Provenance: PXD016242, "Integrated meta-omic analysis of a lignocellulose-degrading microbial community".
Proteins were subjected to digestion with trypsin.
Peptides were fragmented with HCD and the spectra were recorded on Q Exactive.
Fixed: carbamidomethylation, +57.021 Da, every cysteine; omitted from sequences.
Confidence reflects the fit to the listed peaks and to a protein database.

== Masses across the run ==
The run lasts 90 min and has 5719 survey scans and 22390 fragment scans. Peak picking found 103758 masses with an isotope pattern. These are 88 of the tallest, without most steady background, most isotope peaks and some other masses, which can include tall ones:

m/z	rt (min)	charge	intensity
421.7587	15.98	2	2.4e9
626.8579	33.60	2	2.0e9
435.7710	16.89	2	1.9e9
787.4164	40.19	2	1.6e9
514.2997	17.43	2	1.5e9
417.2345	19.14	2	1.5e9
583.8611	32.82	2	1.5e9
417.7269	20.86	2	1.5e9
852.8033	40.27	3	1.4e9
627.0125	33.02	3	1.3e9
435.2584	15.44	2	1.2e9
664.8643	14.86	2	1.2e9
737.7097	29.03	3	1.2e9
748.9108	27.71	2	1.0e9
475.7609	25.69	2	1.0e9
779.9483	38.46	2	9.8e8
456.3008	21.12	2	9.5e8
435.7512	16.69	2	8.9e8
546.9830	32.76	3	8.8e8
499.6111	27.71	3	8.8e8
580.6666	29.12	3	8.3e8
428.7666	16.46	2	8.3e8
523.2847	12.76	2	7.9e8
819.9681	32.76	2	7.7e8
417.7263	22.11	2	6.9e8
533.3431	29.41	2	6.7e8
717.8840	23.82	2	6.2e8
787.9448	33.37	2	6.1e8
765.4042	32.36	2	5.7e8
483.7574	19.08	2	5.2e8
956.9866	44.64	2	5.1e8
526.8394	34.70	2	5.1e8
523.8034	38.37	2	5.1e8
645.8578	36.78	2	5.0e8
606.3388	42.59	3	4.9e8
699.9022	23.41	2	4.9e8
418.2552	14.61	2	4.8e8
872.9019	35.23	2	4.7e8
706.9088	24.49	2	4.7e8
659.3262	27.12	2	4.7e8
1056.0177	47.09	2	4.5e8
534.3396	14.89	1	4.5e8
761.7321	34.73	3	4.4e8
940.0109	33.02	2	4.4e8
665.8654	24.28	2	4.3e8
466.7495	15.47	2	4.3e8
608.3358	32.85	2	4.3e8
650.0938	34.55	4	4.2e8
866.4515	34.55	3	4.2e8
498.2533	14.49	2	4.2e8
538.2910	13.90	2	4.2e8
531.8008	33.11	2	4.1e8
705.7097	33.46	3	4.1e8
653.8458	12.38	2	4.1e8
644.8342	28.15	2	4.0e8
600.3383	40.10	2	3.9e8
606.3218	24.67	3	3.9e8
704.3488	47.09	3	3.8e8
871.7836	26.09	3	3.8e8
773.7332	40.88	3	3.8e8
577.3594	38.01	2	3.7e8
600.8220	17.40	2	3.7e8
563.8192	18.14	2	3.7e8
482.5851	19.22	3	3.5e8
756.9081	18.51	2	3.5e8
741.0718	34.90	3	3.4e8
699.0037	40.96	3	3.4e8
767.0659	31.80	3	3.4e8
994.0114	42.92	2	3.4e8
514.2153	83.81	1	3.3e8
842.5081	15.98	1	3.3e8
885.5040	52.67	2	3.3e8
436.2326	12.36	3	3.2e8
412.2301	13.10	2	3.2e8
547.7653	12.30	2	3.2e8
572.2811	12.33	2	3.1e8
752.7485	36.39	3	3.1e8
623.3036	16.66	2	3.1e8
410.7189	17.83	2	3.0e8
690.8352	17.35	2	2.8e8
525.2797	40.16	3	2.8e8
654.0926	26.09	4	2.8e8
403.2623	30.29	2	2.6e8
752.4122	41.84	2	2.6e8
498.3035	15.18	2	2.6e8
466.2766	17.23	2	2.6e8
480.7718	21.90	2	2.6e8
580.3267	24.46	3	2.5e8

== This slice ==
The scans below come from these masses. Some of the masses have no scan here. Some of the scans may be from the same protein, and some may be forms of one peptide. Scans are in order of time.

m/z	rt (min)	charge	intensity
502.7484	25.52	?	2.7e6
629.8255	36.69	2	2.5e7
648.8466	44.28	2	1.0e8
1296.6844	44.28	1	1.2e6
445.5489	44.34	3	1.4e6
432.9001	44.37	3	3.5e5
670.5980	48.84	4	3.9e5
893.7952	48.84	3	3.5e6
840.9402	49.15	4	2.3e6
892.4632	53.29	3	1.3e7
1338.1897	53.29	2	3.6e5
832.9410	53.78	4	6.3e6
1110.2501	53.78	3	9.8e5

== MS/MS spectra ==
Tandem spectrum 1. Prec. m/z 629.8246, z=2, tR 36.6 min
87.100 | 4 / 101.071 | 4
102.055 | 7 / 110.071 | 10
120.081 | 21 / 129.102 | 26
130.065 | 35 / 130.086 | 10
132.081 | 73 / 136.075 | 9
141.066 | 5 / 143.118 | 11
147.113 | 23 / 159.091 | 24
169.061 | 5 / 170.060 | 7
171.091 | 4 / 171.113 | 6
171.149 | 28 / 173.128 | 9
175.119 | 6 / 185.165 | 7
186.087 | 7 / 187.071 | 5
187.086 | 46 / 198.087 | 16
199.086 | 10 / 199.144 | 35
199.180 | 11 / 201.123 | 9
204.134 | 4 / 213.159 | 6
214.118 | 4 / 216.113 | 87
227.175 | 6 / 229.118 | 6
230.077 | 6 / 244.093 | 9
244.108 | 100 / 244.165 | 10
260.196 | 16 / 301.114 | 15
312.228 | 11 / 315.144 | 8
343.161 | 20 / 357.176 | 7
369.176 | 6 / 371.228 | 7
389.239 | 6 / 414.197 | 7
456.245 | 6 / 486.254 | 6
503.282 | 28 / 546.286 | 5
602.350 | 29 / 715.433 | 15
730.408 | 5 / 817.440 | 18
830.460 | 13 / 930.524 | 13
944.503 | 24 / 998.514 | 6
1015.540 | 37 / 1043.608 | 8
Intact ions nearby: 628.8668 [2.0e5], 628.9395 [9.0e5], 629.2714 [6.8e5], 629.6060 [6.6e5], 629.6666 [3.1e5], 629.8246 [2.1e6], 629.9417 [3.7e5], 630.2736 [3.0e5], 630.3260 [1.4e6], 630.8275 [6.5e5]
Best match: GWANDIVNELK [almost certain, 99%]
Fragment assignments: 147.113 y1 +K, 260.196 y2 +L, 389.239 y3 +E, 503.282 y4 +N, 602.350 y5 +V, 715.433 y6 +I, 830.460 y7 +D, 944.503 y8 +N, 1015.540 y9 +A, 244.108 b2 +GW, 315.144 b3 +A, 129.102 y1-H2O, 130.086 y1-NH3, 371.228 y3-H2O, 486.254 y4-NH3, 998.514 y9-NH3, 216.113 a2, 185.165 int(IV-CO), 186.087 int(AN), 201.123 int(DI-CO), 213.159 int(IV), 214.118 int(VN), 229.118 int(DI), 230.077 int(ND), 244.093 int(NE), 301.114 int(AND), 343.161 int(NDI), 357.176 int(NEL), 414.197 int(ANDI), 456.245 int(IVNE), 102.055 immonium E, 159.091 immonium W

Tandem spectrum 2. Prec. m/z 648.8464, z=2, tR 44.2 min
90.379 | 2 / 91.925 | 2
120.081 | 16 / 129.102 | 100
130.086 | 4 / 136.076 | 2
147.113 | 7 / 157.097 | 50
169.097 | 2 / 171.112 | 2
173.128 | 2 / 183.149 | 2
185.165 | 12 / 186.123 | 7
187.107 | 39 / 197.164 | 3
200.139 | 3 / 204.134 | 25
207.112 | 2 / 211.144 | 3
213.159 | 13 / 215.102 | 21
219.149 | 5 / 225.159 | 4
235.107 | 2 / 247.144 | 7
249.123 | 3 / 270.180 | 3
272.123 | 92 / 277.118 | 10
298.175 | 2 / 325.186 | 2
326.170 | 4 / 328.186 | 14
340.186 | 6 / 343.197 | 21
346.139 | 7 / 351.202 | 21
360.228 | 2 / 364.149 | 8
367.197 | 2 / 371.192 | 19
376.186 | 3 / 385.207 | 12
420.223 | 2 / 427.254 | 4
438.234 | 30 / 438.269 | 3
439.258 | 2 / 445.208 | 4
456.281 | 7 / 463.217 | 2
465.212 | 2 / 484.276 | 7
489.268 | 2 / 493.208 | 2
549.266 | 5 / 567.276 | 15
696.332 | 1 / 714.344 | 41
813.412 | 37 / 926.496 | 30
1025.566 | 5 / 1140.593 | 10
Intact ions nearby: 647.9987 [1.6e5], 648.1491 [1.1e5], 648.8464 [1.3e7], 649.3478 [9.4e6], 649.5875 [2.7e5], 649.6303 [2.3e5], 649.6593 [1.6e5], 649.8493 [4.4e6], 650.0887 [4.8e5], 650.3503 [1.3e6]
Best match: GVDVLVFESFGK [almost certain, 99%]
Fragment assignments: 147.113 y1 +K, 204.134 y2 +G, 351.202 y3 +F, 438.234 y4 +S, 567.276 y5 +E, 714.344 y6 +F, 813.412 y7 +V, 926.496 y8 +L, 1025.566 y9 +V, 1140.593 y10 +D, 157.097 b2 +GV, 272.123 b3 +D, 371.192 b4 +V, 484.276 b5 +L, 130.086 y1-NH3, 186.123 y2-H2O, 187.107 y2-NH3, 420.223 y4-H2O, 549.266 y5-H2O, 696.332 y6-H2O, 129.102 a2, 343.197 a4, 456.281 a5, 185.165 int(VL-CO), 207.112 int(SF-CO), 213.159 int(VL), 215.102 int(VD), 219.149 int(VF-CO), 235.107 int(SF), 247.144 int(VF), 249.123 int(FE-CO), 277.118 int(FE), 328.186 int(DVL), 346.139 int(FES-H2O), 360.228 int(LVF), 364.149 int(FES), 376.186 int(VFE), 427.254 int(VDVL), 463.217 int(VFES), 489.268 int(LVFE), 120.081 immonium F

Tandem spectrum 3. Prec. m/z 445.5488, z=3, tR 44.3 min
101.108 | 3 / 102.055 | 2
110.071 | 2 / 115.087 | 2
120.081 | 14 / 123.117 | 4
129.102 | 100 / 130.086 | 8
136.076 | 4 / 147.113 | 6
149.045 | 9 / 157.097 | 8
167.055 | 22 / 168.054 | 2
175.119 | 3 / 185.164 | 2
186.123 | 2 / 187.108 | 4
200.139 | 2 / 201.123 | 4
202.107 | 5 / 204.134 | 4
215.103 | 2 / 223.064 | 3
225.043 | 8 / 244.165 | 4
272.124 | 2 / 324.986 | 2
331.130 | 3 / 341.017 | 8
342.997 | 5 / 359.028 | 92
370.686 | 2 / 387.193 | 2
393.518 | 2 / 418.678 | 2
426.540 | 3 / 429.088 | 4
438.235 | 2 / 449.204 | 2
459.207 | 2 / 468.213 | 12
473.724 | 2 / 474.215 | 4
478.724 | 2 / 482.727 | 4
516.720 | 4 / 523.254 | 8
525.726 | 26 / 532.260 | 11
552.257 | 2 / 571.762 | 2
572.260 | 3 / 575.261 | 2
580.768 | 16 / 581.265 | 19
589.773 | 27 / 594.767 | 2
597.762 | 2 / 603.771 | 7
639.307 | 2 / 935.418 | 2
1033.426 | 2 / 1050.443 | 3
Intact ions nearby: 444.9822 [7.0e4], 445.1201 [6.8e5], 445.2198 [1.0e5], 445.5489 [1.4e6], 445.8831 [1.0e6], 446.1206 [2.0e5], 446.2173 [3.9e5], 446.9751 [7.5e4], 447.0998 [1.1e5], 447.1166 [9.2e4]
Relative to scan 2, this peptide measures about 37.95 Da heavier. Shared peaks include that scan's b2, b3, y1, y2 and y4.
Best match: GVDVLVFESFGK with a calcium ion in place of two protons (+37.947 Da) (unlocalised) [highly likely, 90%]
Fragment assignments: 147.113 y1 +K, 204.134 y2 +G, 438.235 y4 +SF, 482.727 y8 2+, 532.260 y9 2+ +V, 589.773 y10 2+ +D, 393.518 y10 3+, 639.307 y11 2+ +V, 426.540 y11 3+, 157.097 b2 +GV, 272.124 b3 +D, 130.086 y1-NH3, 186.123 y2-H2O, 187.108 y2-NH3, 473.724 y8-H2O 2+, 474.215 y8-NH3 2+, 523.254 y9-H2O 2+, 580.768 y10-H2O 2+, 581.265 y10-NH3 2+, 129.102 a2, 215.103 int(VD), 101.108 immonium K, 120.081 immonium F

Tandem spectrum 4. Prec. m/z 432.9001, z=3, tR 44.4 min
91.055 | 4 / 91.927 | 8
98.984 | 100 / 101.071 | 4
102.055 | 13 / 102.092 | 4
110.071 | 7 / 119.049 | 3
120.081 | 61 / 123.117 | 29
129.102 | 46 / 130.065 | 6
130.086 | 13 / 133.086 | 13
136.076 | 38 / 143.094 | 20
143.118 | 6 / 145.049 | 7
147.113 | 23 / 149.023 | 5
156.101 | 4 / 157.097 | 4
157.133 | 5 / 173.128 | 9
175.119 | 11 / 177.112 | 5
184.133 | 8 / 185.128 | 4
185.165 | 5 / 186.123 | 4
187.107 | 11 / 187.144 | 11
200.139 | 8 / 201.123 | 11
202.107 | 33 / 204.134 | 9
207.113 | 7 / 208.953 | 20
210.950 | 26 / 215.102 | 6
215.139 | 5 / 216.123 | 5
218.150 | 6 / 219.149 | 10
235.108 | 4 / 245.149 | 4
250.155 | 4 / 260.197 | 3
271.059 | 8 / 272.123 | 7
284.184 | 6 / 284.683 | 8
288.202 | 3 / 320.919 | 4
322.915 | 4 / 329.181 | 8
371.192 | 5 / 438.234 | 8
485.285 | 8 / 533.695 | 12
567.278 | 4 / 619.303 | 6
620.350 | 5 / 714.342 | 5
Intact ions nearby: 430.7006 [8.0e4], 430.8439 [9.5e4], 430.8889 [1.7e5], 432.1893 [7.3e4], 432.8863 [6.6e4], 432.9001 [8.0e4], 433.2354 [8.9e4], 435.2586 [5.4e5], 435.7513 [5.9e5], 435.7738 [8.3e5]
The same neutral mass as scan 2, at another charge and at about the same time. Shared peaks include that scan's b2, b3, b4, y1, y2, y4, y5 and y6.
Best match: GVDVLVFESFGK [almost certain, 99%]
Fragment assignments: 147.113 y1 +K, 204.134 y2 +G, 438.234 y4 +SF, 567.278 y5 +E, 714.342 y6 +F, 157.097 b2 +GV, 272.123 b3 +D, 371.192 b4 +V, 130.086 y1-NH3, 186.123 y2-H2O, 187.107 y2-NH3, 129.102 a2, 102.055 immonium E, 120.081 immonium F

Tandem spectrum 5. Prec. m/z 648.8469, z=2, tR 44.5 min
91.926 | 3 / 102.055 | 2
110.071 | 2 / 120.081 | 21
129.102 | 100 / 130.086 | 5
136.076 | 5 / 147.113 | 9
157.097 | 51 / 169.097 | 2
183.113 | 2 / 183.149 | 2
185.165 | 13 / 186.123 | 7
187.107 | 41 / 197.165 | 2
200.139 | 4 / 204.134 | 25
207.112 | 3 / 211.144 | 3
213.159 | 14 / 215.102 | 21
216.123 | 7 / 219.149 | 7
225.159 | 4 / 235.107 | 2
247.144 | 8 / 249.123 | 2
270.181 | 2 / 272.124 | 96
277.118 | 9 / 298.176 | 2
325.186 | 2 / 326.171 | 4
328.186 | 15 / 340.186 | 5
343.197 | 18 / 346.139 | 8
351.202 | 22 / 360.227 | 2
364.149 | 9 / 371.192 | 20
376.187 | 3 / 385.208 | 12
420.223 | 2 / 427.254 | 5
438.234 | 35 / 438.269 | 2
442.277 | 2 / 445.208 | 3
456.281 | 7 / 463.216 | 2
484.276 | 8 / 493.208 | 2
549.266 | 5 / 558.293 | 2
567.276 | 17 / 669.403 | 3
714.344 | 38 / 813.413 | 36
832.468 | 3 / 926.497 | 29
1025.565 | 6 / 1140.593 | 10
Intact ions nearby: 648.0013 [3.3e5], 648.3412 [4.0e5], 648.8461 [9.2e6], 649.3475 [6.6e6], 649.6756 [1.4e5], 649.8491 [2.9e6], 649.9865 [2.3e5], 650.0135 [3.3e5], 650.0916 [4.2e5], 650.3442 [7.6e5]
The same neutral mass as scan 4, in a different charge state and at about the same time. The peaks in common include scan 4's b2, b3, b4, y1, y2, y4, y5 and y6.
Best match: GVDVLVFESFGK [almost certain, 99%]
Fragment assignments: 147.113 y1 +K, 204.134 y2 +G, 351.202 y3 +F, 438.234 y4 +S, 567.276 y5 +E, 714.344 y6 +F, 813.413 y7 +V, 926.497 y8 +L, 1025.565 y9 +V, 1140.593 y10 +D, 157.097 b2 +GV, 272.124 b3 +D, 371.192 b4 +V, 484.276 b5 +L, 130.086 y1-NH3, 186.123 y2-H2O, 187.107 y2-NH3, 420.223 y4-H2O, 549.266 y5-H2O, 129.102 a2, 343.197 a4, 456.281 a5, 185.165 int(VL-CO), 207.112 int(SF-CO), 213.159 int(VL), 215.102 int(VD), 219.149 int(VF-CO), 235.107 int(SF), 247.144 int(VF), 249.123 int(FE-CO), 277.118 int(FE), 328.186 int(DVL), 346.139 int(FES-H2O), 360.227 int(LVF), 364.149 int(FES), 376.187 int(VFE), 427.254 int(VDVL), 463.216 int(VFES), 102.055 immonium E, 120.081 immonium F

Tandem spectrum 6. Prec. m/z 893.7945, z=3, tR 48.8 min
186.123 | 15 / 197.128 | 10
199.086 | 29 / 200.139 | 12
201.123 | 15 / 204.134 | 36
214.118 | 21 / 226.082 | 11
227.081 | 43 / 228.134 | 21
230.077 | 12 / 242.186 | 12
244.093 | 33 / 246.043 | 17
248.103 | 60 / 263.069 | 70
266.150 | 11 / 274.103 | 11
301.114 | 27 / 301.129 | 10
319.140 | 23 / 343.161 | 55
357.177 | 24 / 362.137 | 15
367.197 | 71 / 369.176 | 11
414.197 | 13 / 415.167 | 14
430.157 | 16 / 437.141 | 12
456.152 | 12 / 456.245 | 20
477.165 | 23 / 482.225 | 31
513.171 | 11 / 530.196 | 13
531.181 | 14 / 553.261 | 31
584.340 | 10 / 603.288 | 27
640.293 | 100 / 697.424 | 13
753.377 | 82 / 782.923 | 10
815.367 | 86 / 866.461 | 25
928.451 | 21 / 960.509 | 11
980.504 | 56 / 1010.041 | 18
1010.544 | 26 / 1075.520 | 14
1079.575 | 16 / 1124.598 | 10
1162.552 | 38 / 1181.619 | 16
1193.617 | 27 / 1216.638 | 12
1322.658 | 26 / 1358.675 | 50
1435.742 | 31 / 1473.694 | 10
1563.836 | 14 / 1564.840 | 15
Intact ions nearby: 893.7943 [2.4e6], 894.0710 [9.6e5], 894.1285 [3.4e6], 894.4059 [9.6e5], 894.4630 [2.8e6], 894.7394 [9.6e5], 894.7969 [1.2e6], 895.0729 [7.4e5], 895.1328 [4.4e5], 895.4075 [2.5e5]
Best match: GW(kyn)ANDIVNELKLENVNIISADYGK [highly likely, 90%]
Fragment assignments: 204.134 y2 +GK, 367.197 y3 +Y, 482.225 y4 +D, 553.261 y5 +A, 640.293 y6 +S, 753.377 y7 +I, 866.461 y8 +I, 980.504 y9 +N, 1079.575 y10 +V, 1193.617 y11 +N, 1322.658 y12 +E, 1435.742 y13 +L, 1563.836 y14 +K, 960.509 y17 2+ +NEL, 1010.041 y18 2+ +V, 1216.638 y22 2+, 248.103 b2 +GW(kyn), 319.140 b3 +A, 186.123 y2-H2O, 301.129 b3-H2O, 530.196 b5-H2O, 531.181 b5-NH3, 200.139 int(NI-CO), 201.123 int(IS), 214.118 int(VN), 226.082 int(NE-H2O), 228.134 int(NI), 230.077 int(ND), 242.186 int(LK), 244.093 int(NE), 274.103 int(SAD), 301.114 int(AND), 343.161 int(NDI), 357.177 int(NEL), 414.197 int(ANDI), 456.245 int(IVNE), 1010.544 y18 2+ iso1, 1564.840 y14 iso1

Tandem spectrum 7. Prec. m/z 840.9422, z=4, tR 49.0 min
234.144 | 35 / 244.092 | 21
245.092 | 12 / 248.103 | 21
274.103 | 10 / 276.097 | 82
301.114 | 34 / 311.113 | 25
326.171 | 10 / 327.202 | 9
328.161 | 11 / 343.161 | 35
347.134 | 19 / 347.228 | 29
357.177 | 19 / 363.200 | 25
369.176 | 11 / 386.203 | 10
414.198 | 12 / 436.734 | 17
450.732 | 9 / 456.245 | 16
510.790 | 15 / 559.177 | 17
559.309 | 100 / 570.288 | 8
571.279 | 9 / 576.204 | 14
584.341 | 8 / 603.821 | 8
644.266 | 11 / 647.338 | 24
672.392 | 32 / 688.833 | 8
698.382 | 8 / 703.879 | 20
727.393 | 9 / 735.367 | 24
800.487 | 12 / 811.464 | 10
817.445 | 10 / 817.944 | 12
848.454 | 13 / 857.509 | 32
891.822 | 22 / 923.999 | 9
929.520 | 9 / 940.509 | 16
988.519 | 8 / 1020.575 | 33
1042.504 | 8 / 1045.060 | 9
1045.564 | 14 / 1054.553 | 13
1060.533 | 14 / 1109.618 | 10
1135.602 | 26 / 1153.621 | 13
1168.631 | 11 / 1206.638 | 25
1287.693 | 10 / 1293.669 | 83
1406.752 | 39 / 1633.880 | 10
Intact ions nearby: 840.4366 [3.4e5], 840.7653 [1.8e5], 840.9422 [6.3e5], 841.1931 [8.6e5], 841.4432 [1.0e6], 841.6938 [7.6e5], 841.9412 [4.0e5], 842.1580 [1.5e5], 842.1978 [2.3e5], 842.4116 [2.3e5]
Best match: GW(diox)ANDIVNELKLENVNIISADYGKLPDISK [highly likely, 85%]; alternatively anything else [less likely, 15%]
Fragment assignments: 234.144 y2 +SK, 347.228 y3 +I, 559.309 y5 +PD, 672.392 y6 +L, 800.487 y7 +K, 857.509 y8 +G, 1020.575 y9 +Y, 510.790 y9 2+, 1135.602 y10 +D, 1206.638 y11 +A, 603.821 y11 2+, 1293.669 y12 +S, 647.338 y12 2+, 1406.752 y13 +I, 703.879 y13 2+, 1633.880 y15 +NI, 817.445 y15 2+, 923.999 y17 2+ +NV, 988.519 y18 2+ +E, 1045.060 y19 2+ +L, 276.097 b2 +GW(diox), 347.134 b3 +A, 576.204 b5 +ND, 559.177 b5-NH3, 248.103 a2, 244.092 int(NE), 274.103 int(SAD), 301.114 int(AND), 326.171 int(LPD), 327.202 int(IVN), 328.161 int(NVN), 343.161 int(NDI), 357.177 int(NEL), 414.198 int(ANDI), 456.245 int(IVNE), 817.944 y15 2+ iso1, 1045.564 y19 2+ iso1

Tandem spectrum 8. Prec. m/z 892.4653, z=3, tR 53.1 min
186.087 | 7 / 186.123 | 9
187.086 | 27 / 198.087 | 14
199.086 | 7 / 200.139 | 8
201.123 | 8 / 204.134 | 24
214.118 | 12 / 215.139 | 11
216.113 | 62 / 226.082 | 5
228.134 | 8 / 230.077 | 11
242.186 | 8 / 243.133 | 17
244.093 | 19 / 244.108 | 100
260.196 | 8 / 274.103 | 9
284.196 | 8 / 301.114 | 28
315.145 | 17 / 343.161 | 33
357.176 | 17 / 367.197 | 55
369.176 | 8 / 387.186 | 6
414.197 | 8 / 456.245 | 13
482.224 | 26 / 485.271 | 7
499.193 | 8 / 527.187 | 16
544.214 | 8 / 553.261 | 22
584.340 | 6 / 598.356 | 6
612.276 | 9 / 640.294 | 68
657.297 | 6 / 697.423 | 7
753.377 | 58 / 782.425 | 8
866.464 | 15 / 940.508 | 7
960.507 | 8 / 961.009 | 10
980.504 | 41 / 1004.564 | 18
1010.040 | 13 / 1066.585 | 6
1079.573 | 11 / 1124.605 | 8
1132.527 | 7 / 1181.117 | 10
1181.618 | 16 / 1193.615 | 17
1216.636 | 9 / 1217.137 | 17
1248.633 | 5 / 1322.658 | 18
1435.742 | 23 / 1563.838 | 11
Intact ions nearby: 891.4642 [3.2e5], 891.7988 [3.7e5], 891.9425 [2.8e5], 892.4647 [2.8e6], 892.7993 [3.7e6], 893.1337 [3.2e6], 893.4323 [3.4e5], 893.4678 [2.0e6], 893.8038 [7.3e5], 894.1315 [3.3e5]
Against scan 6, the neutral mass is about 3.99 Da lighter. The peaks in common include that scan's y10, y11, y12, y13, y14, y17 2+, y18 2+ and y22 2+. Moved by the same mass: that scan's b2 to 244.108, b3 to 315.145.
Best match: GWANDIVNELKLENVNIISADYGK [almost certain, 99%]
Fragment assignments: 204.134 y2 +GK, 367.197 y3 +Y, 482.224 y4 +D, 553.261 y5 +A, 640.294 y6 +S, 753.377 y7 +I, 866.464 y8 +I, 980.504 y9 +N, 1079.573 y10 +V, 1193.615 y11 +N, 1322.658 y12 +E, 1435.742 y13 +L, 1563.838 y14 +K, 782.425 y14 2+, 960.507 y17 2+ +NEL, 1010.040 y18 2+ +V, 1066.585 y19 2+ +I, 1181.117 y21 2+ +ND, 1216.636 y22 2+ +A, 244.108 b2 +GW, 315.145 b3 +A, 544.214 b5 +ND, 657.297 b6 +I, 186.123 y2-H2O, 527.187 b5-NH3, 216.113 a2, 186.087 int(AN), 200.139 int(NI-CO), 201.123 int(IS), 214.118 int(VN), 215.139 int(EL-CO), 226.082 int(NE-H2O), 228.134 int(NI), 230.077 int(ND), 242.186 int(LK), 243.133 int(EL), 244.093 int(NE), 274.103 int(SAD), 301.114 int(AND), 343.161 int(NDI), 357.176 int(NEL), 387.186 int(ISAD), 414.197 int(ANDI), 456.245 int(IVNE), 485.271 int(NELK), 961.009 y17 2+ iso1, 1181.618 y21 2+ iso1, 1217.137 y22 2+ iso1

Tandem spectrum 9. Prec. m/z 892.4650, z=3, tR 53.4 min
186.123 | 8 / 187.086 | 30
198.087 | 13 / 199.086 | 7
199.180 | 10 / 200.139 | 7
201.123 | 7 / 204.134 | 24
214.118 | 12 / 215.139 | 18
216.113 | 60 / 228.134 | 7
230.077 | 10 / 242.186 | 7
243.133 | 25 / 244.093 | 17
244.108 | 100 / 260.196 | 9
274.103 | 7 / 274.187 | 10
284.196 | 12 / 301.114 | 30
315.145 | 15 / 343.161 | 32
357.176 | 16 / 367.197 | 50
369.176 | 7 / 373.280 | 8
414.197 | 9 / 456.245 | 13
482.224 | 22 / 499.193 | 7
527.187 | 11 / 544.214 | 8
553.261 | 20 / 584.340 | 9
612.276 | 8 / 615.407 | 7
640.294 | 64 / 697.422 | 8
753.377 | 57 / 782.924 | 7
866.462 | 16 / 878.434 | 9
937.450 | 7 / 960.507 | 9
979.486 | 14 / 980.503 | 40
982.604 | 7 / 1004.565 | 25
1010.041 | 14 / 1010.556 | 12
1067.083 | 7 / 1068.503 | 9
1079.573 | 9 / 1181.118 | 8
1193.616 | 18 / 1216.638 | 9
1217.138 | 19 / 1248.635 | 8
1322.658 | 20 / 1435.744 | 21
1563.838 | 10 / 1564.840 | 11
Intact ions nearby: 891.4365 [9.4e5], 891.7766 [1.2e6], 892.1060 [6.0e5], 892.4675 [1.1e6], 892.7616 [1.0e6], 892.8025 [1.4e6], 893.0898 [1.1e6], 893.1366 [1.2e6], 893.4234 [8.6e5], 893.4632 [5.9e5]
Same precursor as scan 8 and at about the same time. The peaks in common include scan 8's y11, y12, y13, y14, y17 2+, y18 2+, y21 2+ and y22 2+.
Best match: GWANDIVNELKLENVNIISADYGK [almost certain, 99%]
Fragment assignments: 204.134 y2 +GK, 367.197 y3 +Y, 482.224 y4 +D, 553.261 y5 +A, 640.294 y6 +S, 753.377 y7 +I, 866.462 y8 +I, 980.503 y9 +N, 1079.573 y10 +V, 1193.616 y11 +N, 1322.658 y12 +E, 1435.744 y13 +L, 1563.838 y14 +K, 960.507 y17 2+ +NEL, 1010.041 y18 2+ +V, 1181.118 y21 2+ +NDI, 1216.638 y22 2+ +A, 244.108 b2 +GW, 315.145 b3 +A, 544.214 b5 +ND, 186.123 y2-H2O, 527.187 b5-NH3, 216.113 a2, 200.139 int(NI-CO), 201.123 int(IS), 214.118 int(VN), 215.139 int(EL-CO), 228.134 int(NI), 230.077 int(ND), 242.186 int(LK), 243.133 int(EL), 244.093 int(NE), 274.103 int(SAD), 301.114 int(AND), 343.161 int(NDI), 357.176 int(NEL), 414.197 int(ANDI), 456.245 int(IVNE), 1217.138 y22 2+ iso1, 1564.840 y14 iso1
Likely interfering peptide: GILEENFFDM(ox)SKEDPYELELLK, 3+, precursor 892.43. Ions: 260.196 y2, 284.196 b3, 373.280 y3, 615.407 y5, 1004.565 y8, 1248.635 y10

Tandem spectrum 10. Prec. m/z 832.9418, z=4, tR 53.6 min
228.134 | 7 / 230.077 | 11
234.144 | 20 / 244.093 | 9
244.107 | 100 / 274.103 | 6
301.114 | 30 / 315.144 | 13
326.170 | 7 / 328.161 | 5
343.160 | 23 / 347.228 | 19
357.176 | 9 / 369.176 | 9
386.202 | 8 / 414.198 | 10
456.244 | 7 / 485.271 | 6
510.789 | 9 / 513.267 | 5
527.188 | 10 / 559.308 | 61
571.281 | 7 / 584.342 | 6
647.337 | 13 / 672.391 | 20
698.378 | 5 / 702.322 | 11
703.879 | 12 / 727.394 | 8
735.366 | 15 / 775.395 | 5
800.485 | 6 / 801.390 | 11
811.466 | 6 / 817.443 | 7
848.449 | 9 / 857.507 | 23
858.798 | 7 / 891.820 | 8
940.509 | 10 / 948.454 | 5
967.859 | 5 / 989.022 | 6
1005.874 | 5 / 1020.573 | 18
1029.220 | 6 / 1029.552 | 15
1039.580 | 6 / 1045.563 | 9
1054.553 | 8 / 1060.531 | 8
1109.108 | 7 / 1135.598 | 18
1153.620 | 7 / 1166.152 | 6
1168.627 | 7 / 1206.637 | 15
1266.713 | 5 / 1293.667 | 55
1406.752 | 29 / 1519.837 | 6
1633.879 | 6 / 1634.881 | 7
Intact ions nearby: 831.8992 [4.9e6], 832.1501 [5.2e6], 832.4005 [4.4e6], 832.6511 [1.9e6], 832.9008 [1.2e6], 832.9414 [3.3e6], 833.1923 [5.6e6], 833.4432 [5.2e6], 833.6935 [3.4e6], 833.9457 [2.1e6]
Relative to scan 7, this peptide measures about 32.00 Da lighter. Shared peaks include that scan's y10, y11, y12, y12 2+, y13, y13 2+, y15 and y15 2+.
Best match: GWANDIVNELKLENVNIISADYGKLPDISK [almost certain, 99%]
Fragment assignments: 234.144 y2 +SK, 347.228 y3 +I, 559.308 y5 +PD, 672.391 y6 +L, 800.485 y7 +K, 857.507 y8 +G, 1020.573 y9 +Y, 510.789 y9 2+, 1135.598 y10 +D, 1206.637 y11 +A, 1293.667 y12 +S, 647.337 y12 2+, 1406.752 y13 +I, 703.879 y13 2+, 1519.837 y14 +I, 1633.879 y15 +N, 817.443 y15 2+, 1109.108 y20 2+, 1029.220 y28 3+, 244.107 b2 +GW, 315.144 b3 +A, 527.188 b5-NH3, 228.134 int(NI), 230.077 int(ND), 244.093 int(NE), 274.103 int(SAD), 301.114 int(AND), 326.170 int(LPD), 328.161 int(NVN), 343.160 int(NDI), 357.176 int(NEL), 414.198 int(ANDI), 456.244 int(IVNE), 485.271 int(NELK), 1029.552 y28 3+ iso1, 1634.881 y15 iso1

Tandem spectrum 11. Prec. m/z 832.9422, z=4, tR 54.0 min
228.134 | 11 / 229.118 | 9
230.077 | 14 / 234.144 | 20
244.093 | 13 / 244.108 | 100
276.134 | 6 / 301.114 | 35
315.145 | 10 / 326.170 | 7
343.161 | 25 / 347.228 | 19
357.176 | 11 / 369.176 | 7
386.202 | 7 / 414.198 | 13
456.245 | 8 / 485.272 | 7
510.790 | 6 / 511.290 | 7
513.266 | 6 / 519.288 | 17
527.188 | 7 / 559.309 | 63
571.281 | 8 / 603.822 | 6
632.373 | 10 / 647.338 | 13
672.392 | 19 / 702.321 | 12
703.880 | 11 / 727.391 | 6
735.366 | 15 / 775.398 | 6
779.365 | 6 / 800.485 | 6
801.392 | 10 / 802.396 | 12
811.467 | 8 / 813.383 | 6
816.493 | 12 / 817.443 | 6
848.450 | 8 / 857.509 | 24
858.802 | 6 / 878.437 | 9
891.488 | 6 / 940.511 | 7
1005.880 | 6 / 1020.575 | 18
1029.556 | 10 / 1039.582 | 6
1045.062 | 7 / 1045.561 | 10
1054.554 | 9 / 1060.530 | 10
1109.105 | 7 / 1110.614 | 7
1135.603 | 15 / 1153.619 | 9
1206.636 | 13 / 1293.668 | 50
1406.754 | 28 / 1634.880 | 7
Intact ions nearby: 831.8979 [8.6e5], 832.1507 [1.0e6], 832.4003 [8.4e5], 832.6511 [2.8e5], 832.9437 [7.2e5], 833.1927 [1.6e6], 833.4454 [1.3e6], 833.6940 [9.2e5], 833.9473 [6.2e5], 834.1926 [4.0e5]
The same precursor as scan 10 and at about the same time. Shared peaks include scan 10's y10, y11, y12, y12 2+, y13, y13 2+, y15 2+ and y20 2+.
Best match: GWANDIVNELKLENVNIISADYGKLPDISK [almost certain, 99%]
Fragment assignments: 234.144 y2 +SK, 347.228 y3 +I, 559.309 y5 +PD, 672.392 y6 +L, 800.485 y7 +K, 857.509 y8 +G, 1020.575 y9 +Y, 510.790 y9 2+, 1135.603 y10 +D, 1206.636 y11 +A, 603.822 y11 2+, 1293.668 y12 +S, 647.338 y12 2+, 1406.754 y13 +I, 703.880 y13 2+, 817.443 y15 2+ +NI, 1045.062 y19 2+, 1109.105 y20 2+ +K, 891.488 y24 3+, 244.108 b2 +GW, 315.145 b3 +A, 527.188 b5-NH3, 228.134 int(NI), 229.118 int(DI), 230.077 int(ND), 244.093 int(NE), 301.114 int(AND), 326.170 int(LPD), 343.161 int(NDI), 357.176 int(NEL), 414.198 int(ANDI), 456.245 int(IVNE), 485.272 int(NELK), 511.290 y9 2+ iso1, 1045.561 y19 2+ iso1

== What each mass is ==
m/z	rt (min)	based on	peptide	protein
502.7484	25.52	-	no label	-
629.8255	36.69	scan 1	GWANDIVNELK	phosphoserine transaminase (A3DC54)
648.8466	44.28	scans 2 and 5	GVDVLVFESFGK	phosphoserine transaminase (A3DC54)
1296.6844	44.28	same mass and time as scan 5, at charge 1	GVDVLVFESFGK	phosphoserine transaminase (A3DC54)
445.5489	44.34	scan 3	GVDVLVFESFGK with a calcium ion in place of two protons (+37.947 Da) (unlocalised)	phosphoserine transaminase (A3DC54)
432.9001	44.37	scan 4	GVDVLVFESFGK	phosphoserine transaminase (A3DC54)
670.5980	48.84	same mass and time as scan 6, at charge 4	GW(kyn)ANDIVNELKLENVNIISADYGK	phosphoserine transaminase (A3DC54)
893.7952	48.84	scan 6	GW(kyn)ANDIVNELKLENVNIISADYGK	phosphoserine transaminase (A3DC54)
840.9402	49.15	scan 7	GW(diox)ANDIVNELKLENVNIISADYGKLPDISK	phosphoserine transaminase (A3DC54)
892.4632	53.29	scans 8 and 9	GWANDIVNELKLENVNIISADYGK	phosphoserine transaminase (A3DC54)
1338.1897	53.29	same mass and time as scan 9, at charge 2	GWANDIVNELKLENVNIISADYGK	phosphoserine transaminase (A3DC54)
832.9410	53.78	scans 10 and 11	GWANDIVNELKLENVNIISADYGKLPDISK	phosphoserine transaminase (A3DC54)
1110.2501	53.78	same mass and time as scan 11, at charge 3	GWANDIVNELKLENVNIISADYGKLPDISK	phosphoserine transaminase (A3DC54)

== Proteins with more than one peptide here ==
- Scans 1, 2, 3, 4, 5, 6, 7, 8, 9, 10 and 11: 4 peptides of phosphoserine transaminase (Cthe_0295, A3DC54, Acetivibrio thermocellus). These scans cover residues 88-129 of its 372 residues.